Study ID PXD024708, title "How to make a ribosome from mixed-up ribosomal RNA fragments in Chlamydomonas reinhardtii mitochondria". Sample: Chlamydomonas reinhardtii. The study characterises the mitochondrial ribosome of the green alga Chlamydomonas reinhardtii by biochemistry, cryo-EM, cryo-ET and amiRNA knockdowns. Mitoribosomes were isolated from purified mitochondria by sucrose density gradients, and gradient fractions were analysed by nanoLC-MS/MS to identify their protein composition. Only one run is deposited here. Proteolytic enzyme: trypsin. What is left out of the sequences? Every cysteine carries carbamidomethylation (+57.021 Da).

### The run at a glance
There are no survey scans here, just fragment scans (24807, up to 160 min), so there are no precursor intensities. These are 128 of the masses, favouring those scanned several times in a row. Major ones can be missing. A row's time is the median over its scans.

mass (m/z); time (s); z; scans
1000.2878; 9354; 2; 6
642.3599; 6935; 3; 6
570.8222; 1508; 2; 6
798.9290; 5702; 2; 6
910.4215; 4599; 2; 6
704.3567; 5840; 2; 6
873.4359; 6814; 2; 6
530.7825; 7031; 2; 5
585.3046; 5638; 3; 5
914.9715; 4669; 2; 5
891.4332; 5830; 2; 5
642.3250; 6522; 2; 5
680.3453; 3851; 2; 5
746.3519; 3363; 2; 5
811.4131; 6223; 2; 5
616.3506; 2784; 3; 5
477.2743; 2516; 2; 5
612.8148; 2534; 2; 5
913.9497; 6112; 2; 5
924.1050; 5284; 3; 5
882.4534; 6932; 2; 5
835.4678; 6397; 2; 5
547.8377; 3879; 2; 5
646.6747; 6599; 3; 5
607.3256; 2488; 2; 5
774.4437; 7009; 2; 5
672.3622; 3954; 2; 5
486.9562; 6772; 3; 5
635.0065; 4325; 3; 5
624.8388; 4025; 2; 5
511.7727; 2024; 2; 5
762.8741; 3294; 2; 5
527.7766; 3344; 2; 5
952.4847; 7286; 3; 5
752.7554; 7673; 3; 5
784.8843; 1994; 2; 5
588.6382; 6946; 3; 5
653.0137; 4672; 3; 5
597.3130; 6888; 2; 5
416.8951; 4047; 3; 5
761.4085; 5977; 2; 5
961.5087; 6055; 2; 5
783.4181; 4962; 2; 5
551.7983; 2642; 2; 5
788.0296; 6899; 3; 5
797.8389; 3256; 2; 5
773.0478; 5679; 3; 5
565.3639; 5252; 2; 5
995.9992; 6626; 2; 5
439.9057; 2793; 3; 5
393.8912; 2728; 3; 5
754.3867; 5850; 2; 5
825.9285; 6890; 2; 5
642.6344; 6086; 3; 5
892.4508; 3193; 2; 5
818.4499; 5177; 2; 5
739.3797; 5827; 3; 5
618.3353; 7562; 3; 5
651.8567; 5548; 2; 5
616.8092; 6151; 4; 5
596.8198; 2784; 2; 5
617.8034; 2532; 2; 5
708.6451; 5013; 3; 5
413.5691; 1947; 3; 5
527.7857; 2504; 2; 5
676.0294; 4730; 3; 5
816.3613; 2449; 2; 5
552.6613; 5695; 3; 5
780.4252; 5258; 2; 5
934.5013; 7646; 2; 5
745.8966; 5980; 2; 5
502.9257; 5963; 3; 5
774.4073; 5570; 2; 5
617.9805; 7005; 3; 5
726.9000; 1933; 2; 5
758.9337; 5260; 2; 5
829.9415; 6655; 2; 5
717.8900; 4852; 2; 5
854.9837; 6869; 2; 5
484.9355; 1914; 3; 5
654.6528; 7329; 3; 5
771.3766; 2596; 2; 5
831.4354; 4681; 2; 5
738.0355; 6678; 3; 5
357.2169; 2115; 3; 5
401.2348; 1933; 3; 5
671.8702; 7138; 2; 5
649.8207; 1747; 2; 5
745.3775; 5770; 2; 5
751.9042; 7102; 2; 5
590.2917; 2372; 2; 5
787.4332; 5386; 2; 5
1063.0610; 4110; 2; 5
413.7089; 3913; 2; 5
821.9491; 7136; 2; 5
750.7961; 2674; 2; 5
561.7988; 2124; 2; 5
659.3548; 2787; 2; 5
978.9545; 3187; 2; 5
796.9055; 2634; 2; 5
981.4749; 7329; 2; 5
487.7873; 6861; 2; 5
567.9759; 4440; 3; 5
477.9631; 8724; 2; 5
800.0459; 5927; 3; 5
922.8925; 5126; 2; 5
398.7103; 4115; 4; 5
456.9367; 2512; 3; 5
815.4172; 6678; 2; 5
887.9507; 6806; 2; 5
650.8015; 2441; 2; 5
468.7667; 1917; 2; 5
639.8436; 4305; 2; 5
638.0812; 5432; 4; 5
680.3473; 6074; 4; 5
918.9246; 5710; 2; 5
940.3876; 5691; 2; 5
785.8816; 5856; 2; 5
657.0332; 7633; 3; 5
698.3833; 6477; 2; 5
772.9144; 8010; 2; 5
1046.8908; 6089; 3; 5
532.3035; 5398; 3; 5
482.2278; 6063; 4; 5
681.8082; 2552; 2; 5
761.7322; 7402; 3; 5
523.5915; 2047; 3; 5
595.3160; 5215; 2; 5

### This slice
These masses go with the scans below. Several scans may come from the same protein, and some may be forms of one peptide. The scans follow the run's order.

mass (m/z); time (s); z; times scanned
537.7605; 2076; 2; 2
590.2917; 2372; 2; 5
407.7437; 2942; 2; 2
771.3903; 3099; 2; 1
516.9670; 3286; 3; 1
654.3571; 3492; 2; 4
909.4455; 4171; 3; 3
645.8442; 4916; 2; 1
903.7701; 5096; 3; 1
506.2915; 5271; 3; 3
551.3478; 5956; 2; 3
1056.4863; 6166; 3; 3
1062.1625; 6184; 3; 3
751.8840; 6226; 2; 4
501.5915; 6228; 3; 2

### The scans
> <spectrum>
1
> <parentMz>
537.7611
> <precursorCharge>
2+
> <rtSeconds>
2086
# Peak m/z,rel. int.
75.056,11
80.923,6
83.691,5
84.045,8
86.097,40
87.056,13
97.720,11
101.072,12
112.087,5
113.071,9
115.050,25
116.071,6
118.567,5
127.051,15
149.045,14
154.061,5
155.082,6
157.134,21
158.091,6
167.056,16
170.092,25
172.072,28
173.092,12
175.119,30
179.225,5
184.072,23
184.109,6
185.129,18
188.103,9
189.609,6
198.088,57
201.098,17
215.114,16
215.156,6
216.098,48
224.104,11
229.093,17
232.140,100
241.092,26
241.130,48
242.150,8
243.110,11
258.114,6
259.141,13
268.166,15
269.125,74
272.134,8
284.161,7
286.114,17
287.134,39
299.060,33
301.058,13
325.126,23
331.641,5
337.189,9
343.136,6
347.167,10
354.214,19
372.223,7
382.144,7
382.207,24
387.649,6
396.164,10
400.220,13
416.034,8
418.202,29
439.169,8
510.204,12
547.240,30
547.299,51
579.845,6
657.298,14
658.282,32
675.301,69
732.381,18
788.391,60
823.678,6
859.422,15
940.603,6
First choice: GGTALQEADGR
Posterior probability: 99%
Alternatives: -
Protein: Uncharacterized protein (CHLRE_14g615450v5, A0A2K3CXJ4)
Peak labels:
175.119  y1
232.140  y2
347.167  y3
418.202  y4
547.240  y5
675.301  y6
788.391  y7
859.422  y8
115.050  b2
216.098  b3
287.134  b4
400.220  b5
158.091  y1-NH3
215.114  y2-NH3
657.298  y6-H2O
658.282  y6-NH3
198.088  b3-H2O
269.125  b4-H2O
382.207  b5-H2O
87.056  a2
188.103  a3
259.141  a4
372.223  a5
155.082  int. TA-H2O
157.134  int. AL-CO
173.092  int. TA
185.129  int. AL
242.150  int. LQ
84.045  Imm-E-H2O
86.097  Imm-L/I
101.072  Imm-Q
112.087  Imm-R-NH3

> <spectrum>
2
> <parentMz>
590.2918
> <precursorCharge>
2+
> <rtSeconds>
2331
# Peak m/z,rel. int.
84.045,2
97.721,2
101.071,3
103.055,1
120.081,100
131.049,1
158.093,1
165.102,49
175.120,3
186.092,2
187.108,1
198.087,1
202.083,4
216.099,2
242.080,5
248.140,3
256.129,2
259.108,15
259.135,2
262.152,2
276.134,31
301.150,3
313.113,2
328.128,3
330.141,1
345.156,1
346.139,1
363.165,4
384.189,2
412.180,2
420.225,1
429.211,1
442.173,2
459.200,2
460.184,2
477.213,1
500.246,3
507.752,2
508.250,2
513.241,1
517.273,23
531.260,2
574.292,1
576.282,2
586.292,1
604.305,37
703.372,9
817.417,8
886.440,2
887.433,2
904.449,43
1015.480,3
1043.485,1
First choice: FQSNVSPASSR
Posterior probability: 99%
Alternatives: -
Protein: Uncharacterized protein (CHLRE_14g615450v5, A0A2K3CXJ4)
Peak labels:
175.120  y1
262.152  y2
420.225  y4
517.273  y5
259.135  y5++
604.305  y6
703.372  y7
817.417  y8
904.449  y9
276.134  b2
363.165  b3
477.213  b4
576.282  b5
158.093  y1-NH3
500.246  y5-NH3
586.292  y6-H2O
886.440  y9-H2O
887.433  y9-NH3
1015.480  y10-NH3
507.752  y10-H2O++
508.250  y10-NH3++
259.108  b2-NH3
345.156  b3-H2O
346.139  b3-NH3
459.200  b4-H2O
460.184  b4-NH3
248.140  a2
187.108  int. VS
198.087  int. QS-H2O
202.083  int. SN
216.099  int. QS
256.129  int. SPA
301.150  int. SNV
330.141  int. QSN
429.211  int. QSNV
84.045  Imm-Q-NH3
101.071  Imm-Q
120.081  Imm-F

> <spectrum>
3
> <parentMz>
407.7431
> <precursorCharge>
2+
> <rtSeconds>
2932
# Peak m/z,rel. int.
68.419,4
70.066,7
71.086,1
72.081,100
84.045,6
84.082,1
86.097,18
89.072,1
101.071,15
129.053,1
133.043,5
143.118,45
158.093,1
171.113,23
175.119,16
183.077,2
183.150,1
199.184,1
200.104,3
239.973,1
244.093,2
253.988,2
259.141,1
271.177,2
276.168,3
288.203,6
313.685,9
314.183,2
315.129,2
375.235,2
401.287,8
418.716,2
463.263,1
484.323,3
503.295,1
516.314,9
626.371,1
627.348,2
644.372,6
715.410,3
First choice: VAQDILR
Posterior probability: 95%
Alternatives: -
Protein: Uncharacterized protein (CHLRE_14g615450v5, A0A2K3CXJ4)
Peak labels:
175.119  y1
288.203  y2
401.287  y3
516.314  y4
644.372  y5
715.410  y6
171.113  b2
158.093  y1-NH3
627.348  y5-NH3
313.685  y5-H2O++
143.118  a2
271.177  a3
200.104  int. AQ
244.093  int. QD
315.129  int. AQD
72.081  Imm-V
84.045  Imm-Q-NH3
86.097  Imm-L/I
101.071  Imm-Q

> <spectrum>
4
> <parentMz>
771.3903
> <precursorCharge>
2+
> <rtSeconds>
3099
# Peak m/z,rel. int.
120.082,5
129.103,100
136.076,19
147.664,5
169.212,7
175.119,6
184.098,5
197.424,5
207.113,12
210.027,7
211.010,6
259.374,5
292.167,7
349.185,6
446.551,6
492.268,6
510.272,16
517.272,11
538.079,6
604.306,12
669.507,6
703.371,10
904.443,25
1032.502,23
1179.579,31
Against scan 2, the neutral mass is about 362.20 Da heavier. Recurring here: that scan's y1, y5, y6, y7 and y9.
First choice: AYKFQSNVSPASSR
Posterior probability: 99%
Alternatives: -
Protein: Uncharacterized protein (CHLRE_14g615450v5, A0A2K3CXJ4)
Peak labels:
175.119  y1
349.185  y3
517.272  y5
604.306  y6
703.371  y7
904.443  y9
1032.502  y10
1179.579  y11
510.272  b4
492.268  b4-H2O
207.113  a2
292.167  int. YK
120.082  Imm-F
136.076  Imm-Y

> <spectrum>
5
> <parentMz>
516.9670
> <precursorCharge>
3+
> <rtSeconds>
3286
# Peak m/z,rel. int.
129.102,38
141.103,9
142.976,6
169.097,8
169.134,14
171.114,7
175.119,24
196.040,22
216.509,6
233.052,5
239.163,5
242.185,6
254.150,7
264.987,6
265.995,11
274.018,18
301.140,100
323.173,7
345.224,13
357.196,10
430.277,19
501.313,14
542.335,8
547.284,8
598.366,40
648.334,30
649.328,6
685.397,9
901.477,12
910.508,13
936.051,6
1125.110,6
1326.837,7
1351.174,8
First choice: LKQATPPGASPAALAR
Posterior probability: 99%
Alternatives: -
Protein: Uncharacterized protein (CHLRE_14g615450v5, A0A2K3CXJ4)
Peak labels:
175.119  y1
430.277  y4
501.313  y5
598.366  y6
685.397  y7
910.508  y10
242.185  b2
323.173  int. PPGA

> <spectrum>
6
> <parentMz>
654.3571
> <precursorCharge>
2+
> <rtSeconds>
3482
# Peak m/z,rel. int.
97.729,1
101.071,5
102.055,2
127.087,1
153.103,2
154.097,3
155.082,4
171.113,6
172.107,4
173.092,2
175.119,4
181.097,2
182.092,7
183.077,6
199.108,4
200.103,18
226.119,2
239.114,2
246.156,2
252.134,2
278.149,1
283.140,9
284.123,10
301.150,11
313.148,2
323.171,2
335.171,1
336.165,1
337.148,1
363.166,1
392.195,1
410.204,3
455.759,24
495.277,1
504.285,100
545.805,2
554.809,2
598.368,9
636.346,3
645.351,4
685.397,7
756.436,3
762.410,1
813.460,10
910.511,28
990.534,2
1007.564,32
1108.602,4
Compared with scan 5, the neutral mass is about 241.18 Da lighter. Shared peaks include that scan's y1, y6, y7 and y10.
First choice: QATPPGASPAALAR
Posterior probability: 99%
Alternatives: -
Protein: Uncharacterized protein (CHLRE_14g615450v5, A0A2K3CXJ4)
Peak labels:
175.119  y1
246.156  y2
598.368  y6
685.397  y7
756.436  y8
813.460  y9
910.511  y10
455.759  y10++
1007.564  y11
504.285  y11++
1108.602  y12
554.809  y12++
200.103  b2
301.150  b3
990.534  y11-NH3
495.277  y11-H2O++
545.805  y12-H2O++
182.092  b2-H2O
183.077  b2-NH3
283.140  b3-H2O
284.123  b3-NH3
101.071  a1
172.107  a2
645.351  p-H2O++
127.087  int. PG-CO
155.082  int. PG
171.113  int. TP-CO
173.092  int. AT
181.097  int. TP-H2O
199.108  int. TP
226.119  int. PGA
252.134  int. PPG
313.148  int. PGAS
323.171  int. PPGA
410.204  int. PPGAS

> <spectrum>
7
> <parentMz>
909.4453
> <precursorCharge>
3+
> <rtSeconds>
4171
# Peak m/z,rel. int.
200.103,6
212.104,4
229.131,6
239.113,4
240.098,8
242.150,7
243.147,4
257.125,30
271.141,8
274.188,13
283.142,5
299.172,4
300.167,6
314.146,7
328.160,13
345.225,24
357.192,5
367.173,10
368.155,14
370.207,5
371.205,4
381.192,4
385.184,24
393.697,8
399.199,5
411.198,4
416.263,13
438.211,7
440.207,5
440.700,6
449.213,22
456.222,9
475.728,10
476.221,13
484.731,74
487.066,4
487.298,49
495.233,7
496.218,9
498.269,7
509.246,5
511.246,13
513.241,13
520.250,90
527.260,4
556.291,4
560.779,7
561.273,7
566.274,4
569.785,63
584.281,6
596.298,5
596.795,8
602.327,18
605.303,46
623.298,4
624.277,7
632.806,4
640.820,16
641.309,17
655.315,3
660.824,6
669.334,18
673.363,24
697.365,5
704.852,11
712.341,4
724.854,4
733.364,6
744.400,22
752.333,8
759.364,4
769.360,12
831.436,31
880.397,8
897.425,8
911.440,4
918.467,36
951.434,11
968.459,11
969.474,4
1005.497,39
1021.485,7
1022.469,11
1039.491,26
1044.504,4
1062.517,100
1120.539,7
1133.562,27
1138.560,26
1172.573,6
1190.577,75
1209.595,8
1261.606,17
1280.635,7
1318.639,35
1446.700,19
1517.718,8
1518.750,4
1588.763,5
First choice: QQQQQQQAAVAAGAGAGAGSSSAADAAAVR
Posterior probability: 99%
Alternatives: -
Protein: Uncharacterized protein (CHLRE_14g615450v5, A0A2K3CXJ4)
Peak labels:
274.188  y2
345.225  y3
416.263  y4
487.298  y5
602.327  y6
673.363  y7
744.400  y8
831.436  y9
918.467  y10
1005.497  y11
1062.517  y12
1133.562  y13
1190.577  y14
1261.606  y15
1318.639  y16
1446.700  y18
1517.718  y19
759.364  y19++
1588.763  y20
257.125  b2
385.184  b3
513.241  b4
641.309  b5
769.360  b6
897.425  b7
968.459  b8
1039.491  b9
1138.560  b10
1209.595  b11
1280.635  b12
1044.504  y12-H2O
1172.573  y14-H2O
239.113  b2-H2O
240.098  b2-NH3
367.173  b3-H2O
368.155  b3-NH3
495.233  b4-H2O
496.218  b4-NH3
623.298  b5-H2O
624.277  b5-NH3
752.333  b6-NH3
880.397  b7-NH3
951.434  b8-NH3
1021.485  b9-H2O
1022.469  b9-NH3
1120.539  b10-H2O
1518.750  b16-H2O
229.131  a2
357.192  a3
200.103  int. QA
242.150  int. AAV
271.141  int. QAA
299.172  int. VAAG
328.160  int. QQA
370.207  int. QAAV
399.199  int. QQAA
456.222  int. QQQA

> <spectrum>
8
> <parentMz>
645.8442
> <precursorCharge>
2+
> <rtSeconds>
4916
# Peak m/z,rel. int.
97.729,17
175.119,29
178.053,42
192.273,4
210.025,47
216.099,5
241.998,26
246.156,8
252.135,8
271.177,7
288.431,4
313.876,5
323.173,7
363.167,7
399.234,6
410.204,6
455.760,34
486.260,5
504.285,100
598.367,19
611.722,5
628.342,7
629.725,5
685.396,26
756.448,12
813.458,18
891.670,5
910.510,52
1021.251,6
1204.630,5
Against scan 6, the neutral mass is about 17.03 Da lighter. Shared peaks include scan 6's y1, y2, y6, y7, y9, y10, y10++ and y11++.
First choice: [Gln->pyro-Glu]-QATPPGASPAALAR
Posterior probability: 99%
Alternatives: -
Protein: Uncharacterized protein (CHLRE_14g615450v5, A0A2K3CXJ4)
Peak labels:
175.119  y1
246.156  y2
598.367  y6
685.396  y7
813.458  y9
910.510  y10
455.760  y10++
504.285  y11++
363.167  b4-H2O
216.099  int. GAS
252.135  int. PPG
323.173  int. PPGA
410.204  int. PPGAS

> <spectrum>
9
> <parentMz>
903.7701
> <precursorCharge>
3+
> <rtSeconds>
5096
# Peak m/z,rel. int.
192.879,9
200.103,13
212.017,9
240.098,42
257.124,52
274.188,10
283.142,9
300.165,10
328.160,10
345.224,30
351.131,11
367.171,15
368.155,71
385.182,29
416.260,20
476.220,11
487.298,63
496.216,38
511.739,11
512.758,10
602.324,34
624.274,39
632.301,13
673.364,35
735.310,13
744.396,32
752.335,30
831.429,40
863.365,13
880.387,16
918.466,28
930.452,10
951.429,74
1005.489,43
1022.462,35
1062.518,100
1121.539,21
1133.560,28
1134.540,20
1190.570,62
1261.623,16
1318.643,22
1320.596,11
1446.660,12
Relative to scan 7, this peptide measures about 17.03 Da lighter. The peaks in common include that scan's y9, y10, y11, y12, y13, y14, y15 and y16. Moved by the same mass: that scan's b2 to 240.098, b3 to 368.155, b4 to 496.216, b5 to 624.274, b6 to 752.335.
First choice: [Gln->pyro-Glu]-QQQQQQQAAVAAGAGAGAGSSSAADAAAVR
Posterior probability: 99%
Alternatives: -
Protein: Uncharacterized protein (CHLRE_14g615450v5, A0A2K3CXJ4)
Peak labels:
274.188  y2
345.224  y3
416.260  y4
487.298  y5
602.324  y6
673.364  y7
744.396  y8
831.429  y9
918.466  y10
1005.489  y11
1062.518  y12
1133.560  y13
1190.570  y14
1261.623  y15
1318.643  y16
240.098  b2
368.155  b3
496.216  b4
624.274  b5
752.335  b6
880.387  b7
951.429  b8
1022.462  b9
1121.539  b10
351.131  b3-NH3
735.310  b6-NH3
863.365  b7-NH3
200.103  int. QA
257.124  int. QQ
328.160  int. QQA
385.182  int. QQQ

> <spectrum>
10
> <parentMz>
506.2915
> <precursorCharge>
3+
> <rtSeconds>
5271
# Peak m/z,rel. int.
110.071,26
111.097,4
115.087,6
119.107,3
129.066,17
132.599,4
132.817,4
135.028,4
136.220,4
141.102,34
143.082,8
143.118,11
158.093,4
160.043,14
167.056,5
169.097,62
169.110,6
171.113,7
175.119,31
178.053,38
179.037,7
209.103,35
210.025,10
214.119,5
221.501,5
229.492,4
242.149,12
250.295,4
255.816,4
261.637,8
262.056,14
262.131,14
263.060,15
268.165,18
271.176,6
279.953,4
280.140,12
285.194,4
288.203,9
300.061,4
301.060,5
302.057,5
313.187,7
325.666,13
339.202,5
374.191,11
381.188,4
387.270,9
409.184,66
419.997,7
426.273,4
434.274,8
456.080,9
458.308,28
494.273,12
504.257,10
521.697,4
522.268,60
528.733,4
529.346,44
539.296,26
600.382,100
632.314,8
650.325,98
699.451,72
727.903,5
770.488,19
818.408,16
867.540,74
First choice: HAAELQPAVAAAVLR
Posterior probability: 99%
Alternatives: -
Protein: Uncharacterized protein (CHLRE_14g615450v5, A0A2K3CXJ4)
Peak labels:
175.119  y1
288.203  y2
387.270  y3
458.308  y4
529.346  y5
600.382  y6
699.451  y7
770.488  y8
867.540  y9
434.274  y9++
209.103  b2
280.140  b3
409.184  b4
522.268  b5
261.637  b5++
650.325  b6
325.666  b6++
374.191  b7++
818.408  b8
158.093  y1-NH3
271.176  y2-NH3
262.131  b3-H2O
504.257  b5-H2O
632.314  b6-H2O
381.188  a4
494.273  a5
115.087  int. AA-CO
141.102  int. PA-CO
143.082  int. AA
143.118  int. AV-CO
169.097  int. PA
171.113  int. AV
214.119  int. AAA
242.149  int. LQ
268.165  int. PAV
313.187  int. AVAA
339.202  int. LQP
110.071  Imm-H

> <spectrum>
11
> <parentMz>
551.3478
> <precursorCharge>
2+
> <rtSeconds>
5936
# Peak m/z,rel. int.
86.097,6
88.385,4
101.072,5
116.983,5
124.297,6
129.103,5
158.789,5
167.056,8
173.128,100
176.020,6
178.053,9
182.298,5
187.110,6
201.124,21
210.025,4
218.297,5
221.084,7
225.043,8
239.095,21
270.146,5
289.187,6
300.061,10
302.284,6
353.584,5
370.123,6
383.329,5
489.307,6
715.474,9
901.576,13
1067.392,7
First choice: TVSVLLLSAAK
Posterior probability: 90%
Alternatives: -
Protein: Uncharacterized protein (CHLRE_14g615450v5, A0A2K3CXJ4)
Peak labels:
289.187  y3
489.307  y5
715.474  y7
901.576  y9
201.124  b2
129.103  y1-H2O
270.146  b3-H2O
173.128  a2
187.110  int. VS
86.097  Imm-L/I

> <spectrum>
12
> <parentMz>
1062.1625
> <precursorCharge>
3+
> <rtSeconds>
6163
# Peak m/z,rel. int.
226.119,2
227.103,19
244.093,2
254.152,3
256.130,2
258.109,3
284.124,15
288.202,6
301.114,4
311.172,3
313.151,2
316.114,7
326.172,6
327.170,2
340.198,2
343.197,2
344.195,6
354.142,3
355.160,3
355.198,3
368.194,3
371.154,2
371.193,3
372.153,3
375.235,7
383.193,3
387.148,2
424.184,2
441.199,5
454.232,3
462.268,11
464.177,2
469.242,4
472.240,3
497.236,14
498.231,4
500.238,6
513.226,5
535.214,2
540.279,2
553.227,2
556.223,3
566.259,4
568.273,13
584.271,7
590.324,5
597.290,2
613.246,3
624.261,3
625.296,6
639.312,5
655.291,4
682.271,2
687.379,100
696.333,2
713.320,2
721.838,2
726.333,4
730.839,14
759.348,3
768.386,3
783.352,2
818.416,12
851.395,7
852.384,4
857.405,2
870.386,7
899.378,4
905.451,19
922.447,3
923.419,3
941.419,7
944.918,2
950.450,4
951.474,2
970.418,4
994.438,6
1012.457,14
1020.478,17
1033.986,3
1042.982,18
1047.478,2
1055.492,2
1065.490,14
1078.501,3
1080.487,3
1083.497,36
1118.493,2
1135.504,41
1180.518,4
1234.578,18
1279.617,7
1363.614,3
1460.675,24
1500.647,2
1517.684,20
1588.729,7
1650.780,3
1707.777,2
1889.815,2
First choice: ALGEEPEGSAAAP[Oxidation]VGGGEAGPEVDDSMPQSSLR picked at isotope +1
Posterior probability: 90%
Alternatives: -
Protein: Uncharacterized protein (CHLRE_14g615450v5, A0A2K3CXJ4)
Peak labels:
288.202  y2
375.235  y3
462.268  y4
590.324  y5
687.379  y6
344.195  y6++
818.416  y7
905.451  y8
1020.478  y9
1135.504  y10
1234.578  y11
1363.614  y12
1460.675  y13
730.839  y13++
1517.684  y14
759.348  y14++
1588.729  y15
944.918  y19++
371.193  b4
500.238  b5
597.290  b6
726.333  b7
783.352  b8
870.386  b9
941.419  b10
1012.457  b11
1083.497  b12
721.838  y13-H2O++
1500.647  y14-NH3
852.384  b9-H2O
923.419  b10-H2O
1065.490  b12-H2O
343.197  a4
472.240  a5
226.119  int. PQ
227.103  int. EP
244.093  int. GGE
256.130  int. AAP[Oxidation]
258.109  int. GEA
284.124  int. PEG
301.114  int. GGGE
313.151  int. PQS
316.114  int. GEE
326.172  int. PEV
355.160  int. EAGP
355.198  int. AAP[Oxidation]V
371.154  int. PEGS
383.193  int. GPEV
441.199  int. PEVD
556.223  int. PEVDD

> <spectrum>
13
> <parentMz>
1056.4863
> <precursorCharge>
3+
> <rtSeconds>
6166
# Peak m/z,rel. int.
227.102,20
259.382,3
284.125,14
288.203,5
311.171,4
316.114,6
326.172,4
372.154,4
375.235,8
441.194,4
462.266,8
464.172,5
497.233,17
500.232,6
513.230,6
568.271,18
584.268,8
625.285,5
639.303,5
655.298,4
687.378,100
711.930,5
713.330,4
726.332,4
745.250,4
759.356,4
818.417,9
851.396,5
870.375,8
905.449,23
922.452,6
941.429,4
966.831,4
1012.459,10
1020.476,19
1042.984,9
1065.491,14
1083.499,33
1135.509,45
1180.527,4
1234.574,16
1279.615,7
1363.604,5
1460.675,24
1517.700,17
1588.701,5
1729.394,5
First choice: ALGEEPEGSAAAPVGGGEAGPEVDDSMPQSSLR
Posterior probability: 99%
Alternatives: -
Protein: Uncharacterized protein (CHLRE_14g615450v5, A0A2K3CXJ4)
Peak labels:
288.203  y2
375.235  y3
462.266  y4
687.378  y6
818.417  y7
905.449  y8
1020.476  y9
1135.509  y10
1234.574  y11
1363.604  y12
1460.675  y13
1517.700  y14
759.356  y14++
1588.701  y15
1042.984  y21++
500.232  b5
726.332  b7
870.375  b9
941.429  b10
1012.459  b11
1083.499  b12
1180.527  b13
1279.615  b14
1065.491  b12-H2O
227.102  int. EP
284.125  int. PEG
311.171  int. AAAP
316.114  int. GEE
326.172  int. PEV
497.233  int. PVGGGE
513.230  int. PEGSAA

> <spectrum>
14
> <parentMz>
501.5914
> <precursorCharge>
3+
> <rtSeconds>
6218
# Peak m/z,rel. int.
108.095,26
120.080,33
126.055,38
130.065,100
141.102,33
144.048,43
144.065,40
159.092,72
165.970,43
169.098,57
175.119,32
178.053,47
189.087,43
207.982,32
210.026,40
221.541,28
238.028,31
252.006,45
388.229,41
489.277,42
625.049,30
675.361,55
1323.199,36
First choice: DTSAPAIATWTAAAR
Posterior probability: 90%
Alternatives: -
Protein: Uncharacterized protein (CHLRE_14g615450v5, A0A2K3CXJ4)
Peak labels:
175.119  y1
388.229  y4
489.277  y5
675.361  y6
189.087  a2
159.092  Imm-W

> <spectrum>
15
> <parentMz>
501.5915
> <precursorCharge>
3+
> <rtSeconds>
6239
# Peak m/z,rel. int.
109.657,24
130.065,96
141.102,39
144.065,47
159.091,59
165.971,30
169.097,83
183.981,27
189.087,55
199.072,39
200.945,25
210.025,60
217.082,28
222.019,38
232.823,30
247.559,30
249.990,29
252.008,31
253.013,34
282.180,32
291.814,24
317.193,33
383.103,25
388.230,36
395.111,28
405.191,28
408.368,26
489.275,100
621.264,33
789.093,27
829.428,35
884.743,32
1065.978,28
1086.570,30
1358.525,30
First choice: DTSAPAIATWTAAAR
Posterior probability: 90%
Alternatives: -
Protein: Uncharacterized protein (CHLRE_14g615450v5, A0A2K3CXJ4)
Peak labels:
317.193  y3
388.230  y4
489.275  y5
217.082  b2
829.428  y8-H2O
199.072  b2-H2O
189.087  a2
282.180  int. PAI
159.091  Imm-W

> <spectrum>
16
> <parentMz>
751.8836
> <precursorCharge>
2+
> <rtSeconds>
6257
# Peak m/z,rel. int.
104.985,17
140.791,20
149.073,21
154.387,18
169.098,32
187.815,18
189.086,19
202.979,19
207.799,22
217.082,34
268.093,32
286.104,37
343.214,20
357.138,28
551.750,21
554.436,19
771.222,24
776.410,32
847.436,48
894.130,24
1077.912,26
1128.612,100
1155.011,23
First choice: DTSAPAIATWTAAAR
Posterior probability: 90%
Alternatives: -
Protein: Uncharacterized protein (CHLRE_14g615450v5, A0A2K3CXJ4)
Peak labels:
776.410  y7
847.436  y8
1128.612  y11
217.082  b2
286.104  b3-H2O
357.138  b4-H2O
189.086  a2
169.098  int. AP

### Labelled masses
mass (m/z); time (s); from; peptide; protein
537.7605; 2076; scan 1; GGTALQEADGR; Uncharacterized protein (A0A2K3CXJ4)
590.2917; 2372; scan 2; FQSNVSPASSR; Uncharacterized protein (A0A2K3CXJ4)
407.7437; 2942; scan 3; VAQDILR; Uncharacterized protein (A0A2K3CXJ4)
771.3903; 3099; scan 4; AYKFQSNVSPASSR; Uncharacterized protein (A0A2K3CXJ4)
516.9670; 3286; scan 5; LKQATPPGASPAALAR; Uncharacterized protein (A0A2K3CXJ4)
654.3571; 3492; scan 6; QATPPGASPAALAR; Uncharacterized protein (A0A2K3CXJ4)
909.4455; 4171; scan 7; QQQQQQQAAVAAGAGAGAGSSSAADAAAVR; Uncharacterized protein (A0A2K3CXJ4)
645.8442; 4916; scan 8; [Gln->pyro-Glu]-QATPPGASPAALAR; Uncharacterized protein (A0A2K3CXJ4)
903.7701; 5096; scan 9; [Gln->pyro-Glu]-QQQQQQQAAVAAGAGAGAGSSSAADAAAVR; Uncharacterized protein (A0A2K3CXJ4)
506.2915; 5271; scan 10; HAAELQPAVAAAVLR; Uncharacterized protein (A0A2K3CXJ4)
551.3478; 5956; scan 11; TVSVLLLSAAK; Uncharacterized protein (A0A2K3CXJ4)
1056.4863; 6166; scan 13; ALGEEPEGSAAAPVGGGEAGPEVDDSMPQSSLR; Uncharacterized protein (A0A2K3CXJ4)
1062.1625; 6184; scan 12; ALGEEPEGSAAAP[Oxidation]VGGGEAGPEVDDSMPQSSLR picked at isotope +1; Uncharacterized protein (A0A2K3CXJ4)
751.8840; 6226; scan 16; DTSAPAIATWTAAAR; Uncharacterized protein (A0A2K3CXJ4)
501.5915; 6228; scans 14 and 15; DTSAPAIATWTAAAR; Uncharacterized protein (A0A2K3CXJ4)

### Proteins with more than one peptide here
- Scans 1, 2, 3, 4, 5, 6, 7, 8, 9, 10, 11, 12, 13, 14, 15 and 16: 11 peptides of Uncharacterized protein (CHLRE_14g615450v5, A0A2K3CXJ4). These scans cover residues 129-142, 168-174, 269-284, 339-360, 365-394, 410-442, 453-467 and 472-486 of its 820 residues.